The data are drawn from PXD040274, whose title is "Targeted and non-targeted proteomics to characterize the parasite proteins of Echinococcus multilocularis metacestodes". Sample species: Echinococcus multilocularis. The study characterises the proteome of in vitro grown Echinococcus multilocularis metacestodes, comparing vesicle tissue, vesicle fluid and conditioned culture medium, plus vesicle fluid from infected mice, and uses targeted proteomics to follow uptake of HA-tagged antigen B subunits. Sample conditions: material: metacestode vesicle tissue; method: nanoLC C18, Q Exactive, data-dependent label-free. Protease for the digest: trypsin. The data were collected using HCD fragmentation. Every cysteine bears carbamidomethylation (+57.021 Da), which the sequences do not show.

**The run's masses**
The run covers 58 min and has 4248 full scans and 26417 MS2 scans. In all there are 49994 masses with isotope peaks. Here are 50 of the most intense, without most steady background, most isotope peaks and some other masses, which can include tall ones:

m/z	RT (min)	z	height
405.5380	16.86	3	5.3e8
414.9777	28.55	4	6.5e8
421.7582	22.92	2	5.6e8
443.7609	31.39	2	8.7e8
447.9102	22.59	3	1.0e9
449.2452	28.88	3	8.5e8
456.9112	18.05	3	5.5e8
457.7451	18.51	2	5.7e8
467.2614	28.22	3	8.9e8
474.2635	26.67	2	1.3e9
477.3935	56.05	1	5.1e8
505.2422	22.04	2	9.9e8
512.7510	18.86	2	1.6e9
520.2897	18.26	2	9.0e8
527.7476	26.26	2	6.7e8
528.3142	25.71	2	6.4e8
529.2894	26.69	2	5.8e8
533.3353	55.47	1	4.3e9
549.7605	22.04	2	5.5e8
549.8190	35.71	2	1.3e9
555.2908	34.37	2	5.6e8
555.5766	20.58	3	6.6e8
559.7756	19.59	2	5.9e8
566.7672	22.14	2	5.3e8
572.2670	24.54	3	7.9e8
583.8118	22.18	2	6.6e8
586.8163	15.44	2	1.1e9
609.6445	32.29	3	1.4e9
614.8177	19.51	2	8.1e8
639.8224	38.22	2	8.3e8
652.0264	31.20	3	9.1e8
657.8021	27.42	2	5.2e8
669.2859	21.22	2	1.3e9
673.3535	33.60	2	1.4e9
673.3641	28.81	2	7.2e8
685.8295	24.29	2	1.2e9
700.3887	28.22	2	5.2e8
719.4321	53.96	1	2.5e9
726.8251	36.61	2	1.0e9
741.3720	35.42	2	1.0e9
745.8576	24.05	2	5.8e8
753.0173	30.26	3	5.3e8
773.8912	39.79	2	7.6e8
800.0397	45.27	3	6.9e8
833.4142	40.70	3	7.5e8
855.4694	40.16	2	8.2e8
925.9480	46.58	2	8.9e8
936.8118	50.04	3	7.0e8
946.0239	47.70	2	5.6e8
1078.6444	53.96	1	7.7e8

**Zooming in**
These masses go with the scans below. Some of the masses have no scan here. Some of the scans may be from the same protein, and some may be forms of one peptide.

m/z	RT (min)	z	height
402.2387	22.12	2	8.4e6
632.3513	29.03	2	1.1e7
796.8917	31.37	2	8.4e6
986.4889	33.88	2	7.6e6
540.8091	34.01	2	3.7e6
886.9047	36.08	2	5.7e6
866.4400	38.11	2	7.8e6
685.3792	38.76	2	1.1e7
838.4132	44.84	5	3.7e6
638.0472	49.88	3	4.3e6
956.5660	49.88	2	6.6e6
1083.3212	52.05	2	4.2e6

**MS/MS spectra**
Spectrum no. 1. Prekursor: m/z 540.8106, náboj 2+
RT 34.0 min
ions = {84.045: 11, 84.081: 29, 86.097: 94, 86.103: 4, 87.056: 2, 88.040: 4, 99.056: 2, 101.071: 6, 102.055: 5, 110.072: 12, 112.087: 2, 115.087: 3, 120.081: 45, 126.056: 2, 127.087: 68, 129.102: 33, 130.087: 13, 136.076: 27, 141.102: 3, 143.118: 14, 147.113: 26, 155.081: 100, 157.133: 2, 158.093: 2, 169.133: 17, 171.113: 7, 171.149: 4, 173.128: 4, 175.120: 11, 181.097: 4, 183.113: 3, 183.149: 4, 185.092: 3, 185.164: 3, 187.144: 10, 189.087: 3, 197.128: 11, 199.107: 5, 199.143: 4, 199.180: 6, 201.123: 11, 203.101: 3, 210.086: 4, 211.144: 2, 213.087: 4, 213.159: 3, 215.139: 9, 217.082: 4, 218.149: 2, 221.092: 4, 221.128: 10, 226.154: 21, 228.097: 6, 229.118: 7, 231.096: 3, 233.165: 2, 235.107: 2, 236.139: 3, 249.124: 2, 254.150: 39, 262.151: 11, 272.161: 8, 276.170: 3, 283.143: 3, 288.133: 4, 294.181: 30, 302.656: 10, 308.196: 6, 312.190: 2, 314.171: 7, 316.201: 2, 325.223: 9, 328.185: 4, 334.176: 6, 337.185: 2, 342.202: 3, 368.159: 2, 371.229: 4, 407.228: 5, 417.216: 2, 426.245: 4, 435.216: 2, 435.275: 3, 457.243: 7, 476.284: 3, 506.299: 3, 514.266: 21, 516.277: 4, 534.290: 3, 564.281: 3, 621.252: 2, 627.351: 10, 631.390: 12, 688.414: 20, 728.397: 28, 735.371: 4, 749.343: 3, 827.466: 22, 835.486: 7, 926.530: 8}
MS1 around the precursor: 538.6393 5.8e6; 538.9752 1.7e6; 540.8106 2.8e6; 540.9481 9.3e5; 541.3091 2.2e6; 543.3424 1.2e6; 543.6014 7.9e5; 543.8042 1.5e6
Suggested sequence: GPVVTLGYFK
How sure: very high
Source protein: long-chain-fatty-acid--CoA ligase (EmuJ_000708900, A0A068Y8I0)
What each peak is: 84.081 = imm. K-NH3, 86.097 = imm. L/I, 120.081 = imm. F, 127.087 = a2, 129.102 = y1-H2O, 130.087 = y1-NH3, 136.076 = imm. Y, 143.118 = internal LG-CO, 147.113 = y1, 155.081 = b2, 169.133 = internal PV-CO, 171.113 = internal LG, 171.149 = internal VV-CO, 173.128 = internal VT-CO, 183.113 = internal VT-H2O, 187.144 = internal TL-CO, 197.128 = internal PV, 199.143 = internal VV, 201.123 = internal VT, 215.139 = internal TL, 221.092 = internal GY, 226.154 = a3, 236.139 = b3-H2O, 254.150 = b3, 272.161 = internal TLG, 276.170 = y2-H2O, 294.181 = y2, 334.176 = internal LGY, 368.159 = internal GYF, 371.229 = internal VTLG, 457.243 = y3, 514.266 = y4, 627.351 = y5, 728.397 = y6, 827.466 = y7, 926.530 = y8

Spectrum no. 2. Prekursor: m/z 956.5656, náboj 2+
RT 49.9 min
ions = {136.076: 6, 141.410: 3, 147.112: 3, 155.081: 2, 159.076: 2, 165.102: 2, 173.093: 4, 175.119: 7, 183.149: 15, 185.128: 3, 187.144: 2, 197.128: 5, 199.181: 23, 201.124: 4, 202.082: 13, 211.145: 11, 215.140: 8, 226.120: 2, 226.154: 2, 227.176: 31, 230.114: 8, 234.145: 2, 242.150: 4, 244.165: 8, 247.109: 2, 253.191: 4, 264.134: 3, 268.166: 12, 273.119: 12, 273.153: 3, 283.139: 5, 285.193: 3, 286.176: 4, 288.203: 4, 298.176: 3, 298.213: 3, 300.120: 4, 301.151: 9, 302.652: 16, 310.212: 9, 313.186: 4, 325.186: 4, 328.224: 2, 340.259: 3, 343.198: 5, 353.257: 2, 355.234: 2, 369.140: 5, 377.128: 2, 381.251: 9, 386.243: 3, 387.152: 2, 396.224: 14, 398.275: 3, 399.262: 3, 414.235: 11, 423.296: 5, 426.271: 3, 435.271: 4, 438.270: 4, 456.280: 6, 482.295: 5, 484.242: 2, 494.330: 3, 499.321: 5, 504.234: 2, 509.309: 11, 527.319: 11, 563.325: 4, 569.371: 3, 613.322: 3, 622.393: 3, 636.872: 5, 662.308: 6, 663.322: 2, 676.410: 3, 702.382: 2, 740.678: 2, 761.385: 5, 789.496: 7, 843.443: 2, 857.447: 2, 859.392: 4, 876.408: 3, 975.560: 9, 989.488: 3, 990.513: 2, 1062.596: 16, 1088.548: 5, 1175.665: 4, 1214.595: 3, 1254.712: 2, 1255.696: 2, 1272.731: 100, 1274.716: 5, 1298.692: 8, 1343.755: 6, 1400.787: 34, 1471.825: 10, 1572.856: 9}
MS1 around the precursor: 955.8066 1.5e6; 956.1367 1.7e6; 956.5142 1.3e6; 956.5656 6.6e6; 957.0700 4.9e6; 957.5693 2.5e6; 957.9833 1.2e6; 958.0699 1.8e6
Suggested sequence: LIITAGAPISGELLQFIR
How sure: very high
Source protein: long-chain-fatty-acid--CoA ligase (EmuJ_000708900, A0A068Y8I0)
What each peak is: 155.081 = internal TA-H2O, 173.093 = internal TA, 175.119 = y1, 183.149 = internal PI-CO, 187.144 = internal IT-CO, 197.128 = internal IT-H2O, 199.181 = a2, 201.124 = internal IS, 211.145 = internal PI, 215.140 = internal IT, 226.120 = internal GAP, 227.176 = b2, 230.114 = internal TAG, 242.150 = internal LQ, 268.166 = internal ITA-H2O, 286.176 = internal ITA, 288.203 = y2, 298.176 = internal PIS, 301.151 = internal TAGA, 310.212 = internal IIT-H2O, 328.224 = internal IIT, 340.259 = b3, 343.198 = internal ITAG, 355.234 = internal LLQ, 399.262 = internal IITA, 423.296 = b4-H2O, 435.271 = y3, 484.242 = internal PISGE, 494.330 = b5-H2O, 563.325 = y4, 569.371 = b6, 622.393 = b7-H2O, 636.872 = y11++, 676.410 = y5, 789.496 = y6, 975.560 = y8, 1062.596 = y9, 1175.665 = y10, 1254.712 = y11-H2O, 1255.696 = y11-NH3, 1272.731 = y11, 1343.755 = y12, 1400.787 = y13, 1471.825 = y14, 1572.856 = y15
Likely interfering peptide: LALCTGLAGVPSDSLLPIVIDVGTNNEK (3+), giving 147.112 = y1, 185.128 = b2, 298.213 = b3, 662.308 = y6, 876.408 = y8, 989.488 = y9, 1298.692 = y12

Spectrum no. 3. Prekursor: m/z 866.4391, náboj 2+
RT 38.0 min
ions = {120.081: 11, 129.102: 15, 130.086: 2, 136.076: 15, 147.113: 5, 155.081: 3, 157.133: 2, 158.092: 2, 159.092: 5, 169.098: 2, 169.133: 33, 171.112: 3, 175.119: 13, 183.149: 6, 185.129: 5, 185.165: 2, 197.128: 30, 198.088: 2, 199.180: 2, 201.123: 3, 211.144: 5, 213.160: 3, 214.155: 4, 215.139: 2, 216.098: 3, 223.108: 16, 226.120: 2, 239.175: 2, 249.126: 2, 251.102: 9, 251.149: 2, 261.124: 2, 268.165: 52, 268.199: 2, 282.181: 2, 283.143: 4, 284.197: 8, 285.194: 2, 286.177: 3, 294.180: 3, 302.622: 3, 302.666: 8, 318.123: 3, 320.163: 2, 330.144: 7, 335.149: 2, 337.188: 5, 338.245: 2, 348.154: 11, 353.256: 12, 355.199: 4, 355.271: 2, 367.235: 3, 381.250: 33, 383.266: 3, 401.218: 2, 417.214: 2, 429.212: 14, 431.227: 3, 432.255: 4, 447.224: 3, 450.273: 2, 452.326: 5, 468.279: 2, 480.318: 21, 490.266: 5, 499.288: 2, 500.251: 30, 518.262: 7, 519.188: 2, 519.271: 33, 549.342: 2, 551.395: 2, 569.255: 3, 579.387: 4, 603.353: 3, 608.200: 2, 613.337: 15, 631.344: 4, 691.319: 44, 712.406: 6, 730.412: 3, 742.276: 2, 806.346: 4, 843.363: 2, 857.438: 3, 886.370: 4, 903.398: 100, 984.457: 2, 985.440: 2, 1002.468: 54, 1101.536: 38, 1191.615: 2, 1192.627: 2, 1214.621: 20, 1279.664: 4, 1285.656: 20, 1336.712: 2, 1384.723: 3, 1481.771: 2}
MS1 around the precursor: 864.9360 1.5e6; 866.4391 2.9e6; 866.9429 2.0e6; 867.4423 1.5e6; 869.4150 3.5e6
Suggested sequence: SYPVALVVPDGDALCR
How sure: very high
Source protein: long-chain-fatty-acid--CoA ligase (EmuJ_000708900, A0A068Y8I0)
What each peak is: 136.076 = imm. Y, 157.133 = internal AL-CO, 158.092 = y1-NH3, 169.133 = internal PV-CO, 171.112 = internal VA, 175.119 = y1, 185.129 = internal AL, 185.165 = internal LV-CO, 197.128 = internal PV, 213.160 = internal LV, 223.108 = a2, 251.102 = b2, 261.124 = internal YP, 268.165 = internal PVA, 284.197 = internal VAL, 318.123 = y2-NH3, 320.163 = a3, 330.144 = b3-H2O, 335.149 = y2, 348.154 = b3, 381.250 = internal PVAL, 383.266 = internal VALV, 429.212 = b4-H2O, 431.227 = internal YPVA, 447.224 = b4, 480.318 = internal PVALV, 490.266 = a5, 500.251 = b5-H2O, 518.262 = b5, 519.271 = y4, 569.255 = internal PDGDAL, 579.387 = internal PVALVV, 603.353 = a6, 613.337 = b6-H2O, 631.344 = b6, 691.319 = y6, 712.406 = b7-H2O, 730.412 = b7, 806.346 = y7, 857.438 = prec-H2O++, 886.370 = y8-NH3, 903.398 = y8, 984.457 = y9-H2O, 985.440 = y9-NH3, 1002.468 = y9, 1101.536 = y10, 1214.621 = y11, 1285.656 = y12, 1384.723 = y13, 1481.771 = y14

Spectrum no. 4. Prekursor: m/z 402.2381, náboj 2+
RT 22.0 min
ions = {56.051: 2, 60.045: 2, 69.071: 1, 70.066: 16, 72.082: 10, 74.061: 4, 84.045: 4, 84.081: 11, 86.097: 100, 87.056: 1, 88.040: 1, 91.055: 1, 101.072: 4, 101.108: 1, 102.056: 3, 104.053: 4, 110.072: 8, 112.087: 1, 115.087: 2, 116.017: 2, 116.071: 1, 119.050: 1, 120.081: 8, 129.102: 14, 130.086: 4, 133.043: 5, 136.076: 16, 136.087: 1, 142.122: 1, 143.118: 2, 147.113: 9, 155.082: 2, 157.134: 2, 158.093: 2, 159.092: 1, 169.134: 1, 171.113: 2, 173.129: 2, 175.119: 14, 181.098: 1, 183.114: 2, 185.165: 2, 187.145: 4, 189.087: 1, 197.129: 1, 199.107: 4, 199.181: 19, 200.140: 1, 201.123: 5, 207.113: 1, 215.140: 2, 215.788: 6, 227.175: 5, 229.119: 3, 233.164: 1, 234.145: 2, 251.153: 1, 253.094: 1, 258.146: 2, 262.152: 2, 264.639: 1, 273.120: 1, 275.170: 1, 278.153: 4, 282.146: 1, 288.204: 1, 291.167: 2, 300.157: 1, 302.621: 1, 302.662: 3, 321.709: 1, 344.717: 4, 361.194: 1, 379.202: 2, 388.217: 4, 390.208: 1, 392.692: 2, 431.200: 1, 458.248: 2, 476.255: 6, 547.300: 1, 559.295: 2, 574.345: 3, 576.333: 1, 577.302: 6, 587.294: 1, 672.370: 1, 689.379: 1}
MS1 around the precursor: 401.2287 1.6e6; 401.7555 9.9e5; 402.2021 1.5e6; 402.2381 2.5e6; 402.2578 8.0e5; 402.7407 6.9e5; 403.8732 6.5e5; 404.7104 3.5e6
Suggested sequence: LLTPTMK
How sure: very high
Source protein: long-chain-fatty-acid--CoA ligase (EmuJ_000708900, A0A068Y8I0)
What each peak is: 70.066 = imm. P, 74.061 = imm. T, 84.081 = imm. K-NH3, 86.097 = imm. L/I, 101.108 = imm. K, 104.053 = imm. M, 129.102 = y1-H2O, 130.086 = y1-NH3, 147.113 = y1, 171.113 = internal TP-CO, 181.098 = internal TP-H2O, 187.145 = internal LT-CO, 197.129 = internal LT-H2O, 199.107 = internal TP, 199.181 = a2, 215.140 = internal LT, 227.175 = b2, 278.153 = y2, 282.146 = internal TPT-H2O, 300.157 = internal TPT, 361.194 = y3-H2O, 379.202 = y3, 458.248 = y4-H2O, 476.255 = y4, 559.295 = y5-H2O, 577.302 = y5, 672.370 = y6-H2O

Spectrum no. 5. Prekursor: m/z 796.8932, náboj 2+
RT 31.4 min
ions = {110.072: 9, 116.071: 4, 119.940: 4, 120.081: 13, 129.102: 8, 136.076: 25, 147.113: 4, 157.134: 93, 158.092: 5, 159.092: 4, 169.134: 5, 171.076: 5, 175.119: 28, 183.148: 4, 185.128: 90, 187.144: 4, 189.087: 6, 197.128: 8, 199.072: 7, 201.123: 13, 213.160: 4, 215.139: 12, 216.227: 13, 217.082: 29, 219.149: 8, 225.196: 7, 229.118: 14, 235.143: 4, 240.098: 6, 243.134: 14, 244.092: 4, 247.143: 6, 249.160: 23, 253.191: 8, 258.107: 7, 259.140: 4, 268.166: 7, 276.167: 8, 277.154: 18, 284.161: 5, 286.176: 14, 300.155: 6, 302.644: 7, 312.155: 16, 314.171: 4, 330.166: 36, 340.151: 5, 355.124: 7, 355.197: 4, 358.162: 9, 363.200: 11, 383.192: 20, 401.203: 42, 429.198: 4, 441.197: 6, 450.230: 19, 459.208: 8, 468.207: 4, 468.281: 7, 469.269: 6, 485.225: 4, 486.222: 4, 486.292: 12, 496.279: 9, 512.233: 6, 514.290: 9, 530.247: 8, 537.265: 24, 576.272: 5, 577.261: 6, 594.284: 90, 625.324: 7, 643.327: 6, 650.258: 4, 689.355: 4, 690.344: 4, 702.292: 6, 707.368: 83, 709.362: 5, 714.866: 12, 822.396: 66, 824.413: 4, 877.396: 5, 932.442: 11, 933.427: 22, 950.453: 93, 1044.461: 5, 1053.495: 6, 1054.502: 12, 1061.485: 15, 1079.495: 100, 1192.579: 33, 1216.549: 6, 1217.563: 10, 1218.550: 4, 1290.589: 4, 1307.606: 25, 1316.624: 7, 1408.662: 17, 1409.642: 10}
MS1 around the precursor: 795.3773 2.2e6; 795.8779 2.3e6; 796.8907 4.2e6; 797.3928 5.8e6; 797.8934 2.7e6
Suggested sequence: ALTDLEQDLGSSSTR
How sure: very high
Source protein: long-chain-fatty-acid--CoA ligase (EmuJ_000708900, A0A068Y8I0)
What each peak is: 157.134 = a2, 158.092 = y1-NH3, 171.076 = internal ST-H2O, 175.119 = y1, 185.128 = b2, 187.144 = internal LT-CO, 189.087 = internal ST, 197.128 = internal LT-H2O, 199.072 = internal TD-H2O, 201.123 = internal DL-CO, 215.139 = internal LT, 217.082 = internal TD, 229.118 = internal DL, 240.098 = internal EQ-H2O, 243.134 = internal LE, 244.092 = internal QD, 258.107 = internal EQ, 259.140 = y2-NH3, 268.166 = b3-H2O, 276.167 = y2, 286.176 = b3, 312.155 = internal LTD-H2O, 330.166 = internal LTD, 340.151 = internal DLE-H2O, 358.162 = internal DLE, 363.200 = y3, 383.192 = b4-H2O, 401.203 = b4, 450.230 = y4, 459.208 = internal TDLE, 486.222 = internal DLEQ, 486.292 = a5, 496.279 = b5-H2O, 514.290 = b5, 537.265 = y5, 576.272 = y6-H2O, 577.261 = y6-NH3, 594.284 = y6, 625.324 = b6-H2O, 643.327 = b6, 689.355 = y7-H2O, 690.344 = y7-NH3, 707.368 = y7, 822.396 = y8, 932.442 = y9-H2O, 933.427 = y9-NH3, 950.453 = y9, 1061.485 = y10-H2O, 1079.495 = y10, 1192.579 = y11, 1290.589 = y12-NH3, 1307.606 = y12, 1408.662 = y13

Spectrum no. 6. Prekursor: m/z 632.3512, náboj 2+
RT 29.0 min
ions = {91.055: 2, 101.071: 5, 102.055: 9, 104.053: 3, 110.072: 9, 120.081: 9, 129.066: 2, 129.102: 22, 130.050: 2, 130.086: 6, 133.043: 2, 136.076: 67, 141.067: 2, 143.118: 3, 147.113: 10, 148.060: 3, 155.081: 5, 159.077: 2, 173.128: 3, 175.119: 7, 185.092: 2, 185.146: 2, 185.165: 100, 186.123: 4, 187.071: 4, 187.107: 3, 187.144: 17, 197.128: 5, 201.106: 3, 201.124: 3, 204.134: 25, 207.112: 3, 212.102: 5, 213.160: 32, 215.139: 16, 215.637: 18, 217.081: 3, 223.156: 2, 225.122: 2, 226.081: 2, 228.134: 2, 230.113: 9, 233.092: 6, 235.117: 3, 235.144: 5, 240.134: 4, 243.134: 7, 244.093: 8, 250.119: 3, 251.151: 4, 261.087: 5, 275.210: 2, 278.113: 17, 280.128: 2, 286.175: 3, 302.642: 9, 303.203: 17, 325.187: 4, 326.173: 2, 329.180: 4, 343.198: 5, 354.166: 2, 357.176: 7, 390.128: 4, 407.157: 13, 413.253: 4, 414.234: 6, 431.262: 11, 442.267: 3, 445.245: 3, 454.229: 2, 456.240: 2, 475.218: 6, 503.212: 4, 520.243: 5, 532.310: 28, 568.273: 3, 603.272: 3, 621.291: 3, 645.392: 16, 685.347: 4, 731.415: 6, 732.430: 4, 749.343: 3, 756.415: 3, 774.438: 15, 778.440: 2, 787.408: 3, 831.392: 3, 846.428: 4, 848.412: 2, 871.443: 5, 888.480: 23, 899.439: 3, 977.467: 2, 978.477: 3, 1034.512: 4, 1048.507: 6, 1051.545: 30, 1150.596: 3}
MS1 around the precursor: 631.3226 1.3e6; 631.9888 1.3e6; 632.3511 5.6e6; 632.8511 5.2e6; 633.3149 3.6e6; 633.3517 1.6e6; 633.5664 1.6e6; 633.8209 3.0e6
Suggested sequence: LVYNELTQVGK
How sure: very high
Source protein: long-chain-fatty-acid--CoA ligase (EmuJ_000708900, A0A068Y8I0)
What each peak is: 101.071 = imm. Q, 102.055 = imm. E, 129.102 = y1-H2O, 130.086 = y1-NH3, 136.076 = imm. Y, 147.113 = y1, 185.165 = a2, 186.123 = y2-H2O, 187.107 = y2-NH3, 187.144 = internal LT-CO, 197.128 = internal LT-H2O, 204.134 = y2, 212.102 = internal TQ-H2O, 213.160 = b2, 215.139 = internal LT, 225.122 = internal EL-H2O, 226.081 = internal NE-H2O, 228.134 = internal QV, 230.113 = internal TQ, 243.134 = internal EL, 244.093 = internal NE, 250.119 = internal YN-CO, 278.113 = internal YN, 286.175 = y3-NH3, 303.203 = y3, 325.187 = internal LTQ-H2O, 329.180 = internal TQV, 343.198 = internal LTQ, 357.176 = internal NEL, 407.157 = internal YNE, 413.253 = y4-H2O, 414.234 = y4-NH3, 431.262 = y4, 442.267 = internal LTQV, 520.243 = internal YNEL, 532.310 = y5, 645.392 = y6, 774.438 = y7, 888.480 = y8, 1034.512 = y9-NH3, 1051.545 = y9

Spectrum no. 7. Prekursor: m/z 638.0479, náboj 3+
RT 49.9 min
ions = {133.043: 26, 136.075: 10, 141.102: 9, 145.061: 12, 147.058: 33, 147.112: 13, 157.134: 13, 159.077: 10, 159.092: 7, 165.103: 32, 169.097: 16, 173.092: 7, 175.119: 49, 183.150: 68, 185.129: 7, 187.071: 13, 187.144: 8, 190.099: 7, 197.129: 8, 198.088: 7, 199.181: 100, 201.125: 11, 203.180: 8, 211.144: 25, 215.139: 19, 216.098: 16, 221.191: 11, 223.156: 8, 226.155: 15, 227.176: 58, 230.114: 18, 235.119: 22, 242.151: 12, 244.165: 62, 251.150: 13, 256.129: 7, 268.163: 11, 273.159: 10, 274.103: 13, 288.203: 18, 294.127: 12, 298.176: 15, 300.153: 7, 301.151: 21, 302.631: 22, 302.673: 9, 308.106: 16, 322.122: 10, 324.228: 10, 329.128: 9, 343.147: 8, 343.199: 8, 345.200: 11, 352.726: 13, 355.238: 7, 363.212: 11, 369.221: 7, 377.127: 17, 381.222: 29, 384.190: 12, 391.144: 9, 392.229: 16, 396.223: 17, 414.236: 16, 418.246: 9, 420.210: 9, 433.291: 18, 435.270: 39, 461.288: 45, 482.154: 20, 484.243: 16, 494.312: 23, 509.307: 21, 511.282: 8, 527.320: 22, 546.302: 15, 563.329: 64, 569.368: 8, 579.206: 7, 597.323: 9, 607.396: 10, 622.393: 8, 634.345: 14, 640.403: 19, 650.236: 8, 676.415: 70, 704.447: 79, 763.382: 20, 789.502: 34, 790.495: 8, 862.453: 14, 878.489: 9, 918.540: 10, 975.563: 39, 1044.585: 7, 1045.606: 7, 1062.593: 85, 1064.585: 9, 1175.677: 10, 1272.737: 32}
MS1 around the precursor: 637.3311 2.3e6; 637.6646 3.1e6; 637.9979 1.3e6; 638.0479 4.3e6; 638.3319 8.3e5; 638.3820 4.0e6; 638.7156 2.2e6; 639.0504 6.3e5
The same neutral mass as scan 2, in a different charge state and at about the same time. The peaks in common include that scan's y3, y4, y5, y6, y8, y9, y10 and y11.
Suggested sequence: LIITAGAPISGELLQFIR
How sure: very high
Source protein: long-chain-fatty-acid--CoA ligase (EmuJ_000708900, A0A068Y8I0)
What each peak is: 175.119 = y1, 199.181 = a2, 227.176 = b2, 230.114 = internal TAG, 274.103 = internal SGE, 288.203 = y2, 298.176 = internal PIS, 300.153 = internal GEL, 301.151 = internal TAGA, 343.199 = internal ITAG, 418.246 = y3-NH3, 435.270 = y3, 484.243 = internal PISGE, 546.302 = y4-NH3, 563.329 = y4, 569.368 = b6, 597.323 = internal PISGEL, 622.393 = b7-H2O, 640.403 = b7, 676.415 = y5, 789.502 = y6, 918.540 = y7, 975.563 = y8, 1044.585 = y9-H2O, 1062.593 = y9, 1175.677 = y10, 1272.737 = y11

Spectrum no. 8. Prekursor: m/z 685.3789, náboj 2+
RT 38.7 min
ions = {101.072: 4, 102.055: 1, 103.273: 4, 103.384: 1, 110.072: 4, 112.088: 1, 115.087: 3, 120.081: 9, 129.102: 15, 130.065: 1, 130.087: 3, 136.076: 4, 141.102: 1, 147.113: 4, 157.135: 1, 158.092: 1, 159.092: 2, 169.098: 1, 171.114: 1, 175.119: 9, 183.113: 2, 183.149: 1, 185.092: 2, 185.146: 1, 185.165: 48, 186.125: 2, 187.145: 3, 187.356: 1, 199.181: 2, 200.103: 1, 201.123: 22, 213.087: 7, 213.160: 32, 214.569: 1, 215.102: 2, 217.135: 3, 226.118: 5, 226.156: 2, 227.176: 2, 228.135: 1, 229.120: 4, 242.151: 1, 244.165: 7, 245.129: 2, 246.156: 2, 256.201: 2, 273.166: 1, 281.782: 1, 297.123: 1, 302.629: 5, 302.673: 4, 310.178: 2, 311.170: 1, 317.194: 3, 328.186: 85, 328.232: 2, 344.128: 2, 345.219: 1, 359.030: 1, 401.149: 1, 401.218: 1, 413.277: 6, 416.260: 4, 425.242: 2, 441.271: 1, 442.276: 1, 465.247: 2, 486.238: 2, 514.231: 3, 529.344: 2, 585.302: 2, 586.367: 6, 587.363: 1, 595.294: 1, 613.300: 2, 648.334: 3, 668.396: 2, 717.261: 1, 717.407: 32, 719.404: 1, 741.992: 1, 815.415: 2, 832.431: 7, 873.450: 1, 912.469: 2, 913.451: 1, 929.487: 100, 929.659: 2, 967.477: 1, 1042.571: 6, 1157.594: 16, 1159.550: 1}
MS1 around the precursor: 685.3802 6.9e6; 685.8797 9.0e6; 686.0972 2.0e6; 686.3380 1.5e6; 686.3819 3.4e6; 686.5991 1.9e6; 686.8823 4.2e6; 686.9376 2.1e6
Suggested sequence: LVDIPDMGLVAAR
How sure: very high
Source protein: long-chain-fatty-acid--CoA ligase (EmuJ_000708900, A0A068Y8I0)
What each peak is: 112.088 = imm. R-NH3, 158.092 = y1-NH3, 171.114 = internal GL, 175.119 = y1, 185.092 = internal PD-CO, 185.165 = a2, 201.123 = internal DI-CO, 213.087 = internal PD, 213.160 = b2, 215.102 = internal VD, 229.120 = internal DI, 242.151 = internal VAA, 246.156 = y2, 310.178 = b3-H2O, 317.194 = y3, 328.186 = b3, 344.128 = internal PDM, 401.149 = internal PDMG, 401.218 = internal MGLV, 413.277 = a4, 416.260 = y4, 425.242 = internal VDIP, 441.271 = b4, 465.247 = y9++, 514.231 = internal PDMGL, 529.344 = y5, 586.367 = y6, 613.300 = internal PDMGLV, 717.407 = y7, 815.415 = y8-NH3, 832.431 = y8, 912.469 = y9-NH3, 929.487 = y9, 1042.571 = y10, 1157.594 = y11

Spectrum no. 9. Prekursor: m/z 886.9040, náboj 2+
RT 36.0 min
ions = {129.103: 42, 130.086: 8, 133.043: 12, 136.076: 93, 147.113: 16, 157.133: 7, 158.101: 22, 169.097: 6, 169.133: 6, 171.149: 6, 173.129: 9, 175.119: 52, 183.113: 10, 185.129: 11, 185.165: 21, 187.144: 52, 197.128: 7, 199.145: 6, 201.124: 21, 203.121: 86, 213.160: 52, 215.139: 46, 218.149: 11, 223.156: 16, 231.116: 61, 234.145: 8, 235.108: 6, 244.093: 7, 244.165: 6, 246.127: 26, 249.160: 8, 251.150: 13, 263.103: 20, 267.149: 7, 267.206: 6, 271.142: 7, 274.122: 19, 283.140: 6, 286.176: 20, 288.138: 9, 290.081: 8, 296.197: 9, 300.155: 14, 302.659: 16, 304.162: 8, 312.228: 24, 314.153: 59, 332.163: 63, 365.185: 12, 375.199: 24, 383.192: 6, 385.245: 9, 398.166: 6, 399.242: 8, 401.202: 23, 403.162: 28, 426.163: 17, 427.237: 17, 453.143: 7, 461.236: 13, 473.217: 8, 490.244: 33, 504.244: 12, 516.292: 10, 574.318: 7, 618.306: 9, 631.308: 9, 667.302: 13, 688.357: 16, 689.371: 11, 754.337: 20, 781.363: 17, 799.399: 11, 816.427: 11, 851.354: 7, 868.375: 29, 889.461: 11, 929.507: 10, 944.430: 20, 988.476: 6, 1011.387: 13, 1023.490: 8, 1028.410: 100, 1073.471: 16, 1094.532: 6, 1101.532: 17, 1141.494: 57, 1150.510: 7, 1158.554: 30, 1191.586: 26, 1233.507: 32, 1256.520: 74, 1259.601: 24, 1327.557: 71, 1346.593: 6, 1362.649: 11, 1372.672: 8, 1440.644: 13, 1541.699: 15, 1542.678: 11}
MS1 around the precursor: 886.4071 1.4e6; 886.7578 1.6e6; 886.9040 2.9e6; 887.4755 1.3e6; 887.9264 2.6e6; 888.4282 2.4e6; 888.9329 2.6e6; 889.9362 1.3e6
Suggested sequence: MVTLADICNSYEAER with an M+1 precursor
How sure: very high
Source protein: long-chain-fatty-acid--CoA ligase (EmuJ_000708900, A0A068Y8I0)
What each peak is: 133.043 = imm. C(cam), 136.076 = imm. Y, 157.133 = internal LA-CO, 173.129 = internal VT-CO, 175.119 = y1, 183.113 = internal VT-H2O, 185.129 = internal LA, 187.144 = internal TL-CO, 197.128 = internal TL-H2O, 201.124 = internal VT, 203.121 = a2, 215.139 = internal TL, 231.116 = b2, 246.127 = internal IC-CO, 274.122 = internal IC, 286.176 = internal TLA, 300.155 = internal LAD, 304.162 = y2, 314.153 = b3-H2O, 332.163 = b3, 375.199 = y3, 385.245 = internal VTLA, 401.202 = internal TLAD, 427.237 = b4-H2O, 504.244 = y4, 631.308 = b6, 667.302 = y5, 754.337 = y6, 851.354 = y7-NH3, 868.375 = y7, 1011.387 = y8-NH3, 1028.410 = y8, 1141.494 = y9, 1256.520 = y10, 1327.557 = y11, 1440.644 = y12, 1541.699 = y13

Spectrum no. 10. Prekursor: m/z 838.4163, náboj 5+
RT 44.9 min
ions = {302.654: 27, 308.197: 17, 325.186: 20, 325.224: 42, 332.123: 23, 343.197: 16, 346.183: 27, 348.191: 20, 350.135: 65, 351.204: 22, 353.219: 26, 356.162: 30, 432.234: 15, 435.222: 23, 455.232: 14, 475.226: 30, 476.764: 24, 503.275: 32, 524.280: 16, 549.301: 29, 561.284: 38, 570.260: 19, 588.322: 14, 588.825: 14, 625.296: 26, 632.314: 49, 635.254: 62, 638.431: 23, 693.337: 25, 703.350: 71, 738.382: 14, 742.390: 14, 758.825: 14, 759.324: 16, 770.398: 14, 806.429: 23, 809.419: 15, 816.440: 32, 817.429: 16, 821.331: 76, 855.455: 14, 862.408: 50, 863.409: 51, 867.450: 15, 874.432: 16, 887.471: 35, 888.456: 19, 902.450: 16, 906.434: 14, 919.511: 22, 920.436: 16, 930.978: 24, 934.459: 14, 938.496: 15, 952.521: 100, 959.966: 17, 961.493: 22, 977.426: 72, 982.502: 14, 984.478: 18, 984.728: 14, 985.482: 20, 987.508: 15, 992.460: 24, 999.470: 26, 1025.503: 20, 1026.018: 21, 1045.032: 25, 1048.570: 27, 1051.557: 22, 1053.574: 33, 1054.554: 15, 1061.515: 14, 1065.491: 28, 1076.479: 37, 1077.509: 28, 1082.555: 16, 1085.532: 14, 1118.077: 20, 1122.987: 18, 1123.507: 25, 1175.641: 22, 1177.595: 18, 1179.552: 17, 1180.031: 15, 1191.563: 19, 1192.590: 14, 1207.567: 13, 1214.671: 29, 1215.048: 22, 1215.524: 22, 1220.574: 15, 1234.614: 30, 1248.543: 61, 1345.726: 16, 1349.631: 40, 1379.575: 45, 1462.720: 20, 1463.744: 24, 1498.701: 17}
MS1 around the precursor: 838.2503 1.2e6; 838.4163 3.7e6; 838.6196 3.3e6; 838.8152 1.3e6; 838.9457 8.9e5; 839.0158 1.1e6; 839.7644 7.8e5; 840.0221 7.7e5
Suggested sequence: GPVVTLGYFKEPGLTAQALDKEGWLHMGDVGVWCEGNR with an M+1 precursor
How sure: high
Source protein: long-chain-fatty-acid--CoA ligase (EmuJ_000708900, A0A068Y8I0)
What each peak is: 325.224 = a4, 343.197 = internal GLTA, 346.183 = y3, 353.219 = b4, 435.222 = internal TLGY, 475.226 = y4, 635.254 = y5, 758.825 = y13++, 759.324 = y13++ 13C, 821.331 = y6, 977.426 = y8, 999.470 = y27+++, 1065.491 = y18++, 1076.479 = y9, 1122.987 = y19++, 1179.552 = y20++, 1207.567 = y32+++, 1215.048 = y21++, 1248.543 = y11, 1345.726 = b13, 1379.575 = y12, 1498.701 = y27++

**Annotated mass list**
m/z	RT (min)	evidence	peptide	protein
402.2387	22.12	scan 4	LLTPTMK	long-chain-fatty-acid--CoA ligase (A0A068Y8I0)
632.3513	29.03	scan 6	LVYNELTQVGK	long-chain-fatty-acid--CoA ligase (A0A068Y8I0)
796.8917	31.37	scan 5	ALTDLEQDLGSSSTR	long-chain-fatty-acid--CoA ligase (A0A068Y8I0)
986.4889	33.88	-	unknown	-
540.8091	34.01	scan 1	GPVVTLGYFK	long-chain-fatty-acid--CoA ligase (A0A068Y8I0)
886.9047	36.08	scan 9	MVTLADICNSYEAER with an M+1 precursor	long-chain-fatty-acid--CoA ligase (A0A068Y8I0)
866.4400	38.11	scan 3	SYPVALVVPDGDALCR	long-chain-fatty-acid--CoA ligase (A0A068Y8I0)
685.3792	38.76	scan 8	LVDIPDMGLVAAR	long-chain-fatty-acid--CoA ligase (A0A068Y8I0)
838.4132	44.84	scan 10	GPVVTLGYFKEPGLTAQALDKEGWLHMGDVGVWCEGNR with an M+1 precursor	long-chain-fatty-acid--CoA ligase (A0A068Y8I0)
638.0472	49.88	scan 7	LIITAGAPISGELLQFIR	long-chain-fatty-acid--CoA ligase (A0A068Y8I0)
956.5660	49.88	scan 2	LIITAGAPISGELLQFIR	long-chain-fatty-acid--CoA ligase (A0A068Y8I0)
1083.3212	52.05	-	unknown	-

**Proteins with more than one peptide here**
- Scans 1, 2, 3, 4, 5, 6, 7, 8, 9 and 10: 9 peptides of long-chain-fatty-acid--CoA ligase (EmuJ_000708900, A0A068Y8I0). These scans cover residues 451-468, 512-524, 534-571, 617-647, 674-699 and 725-731 of its 755 residues.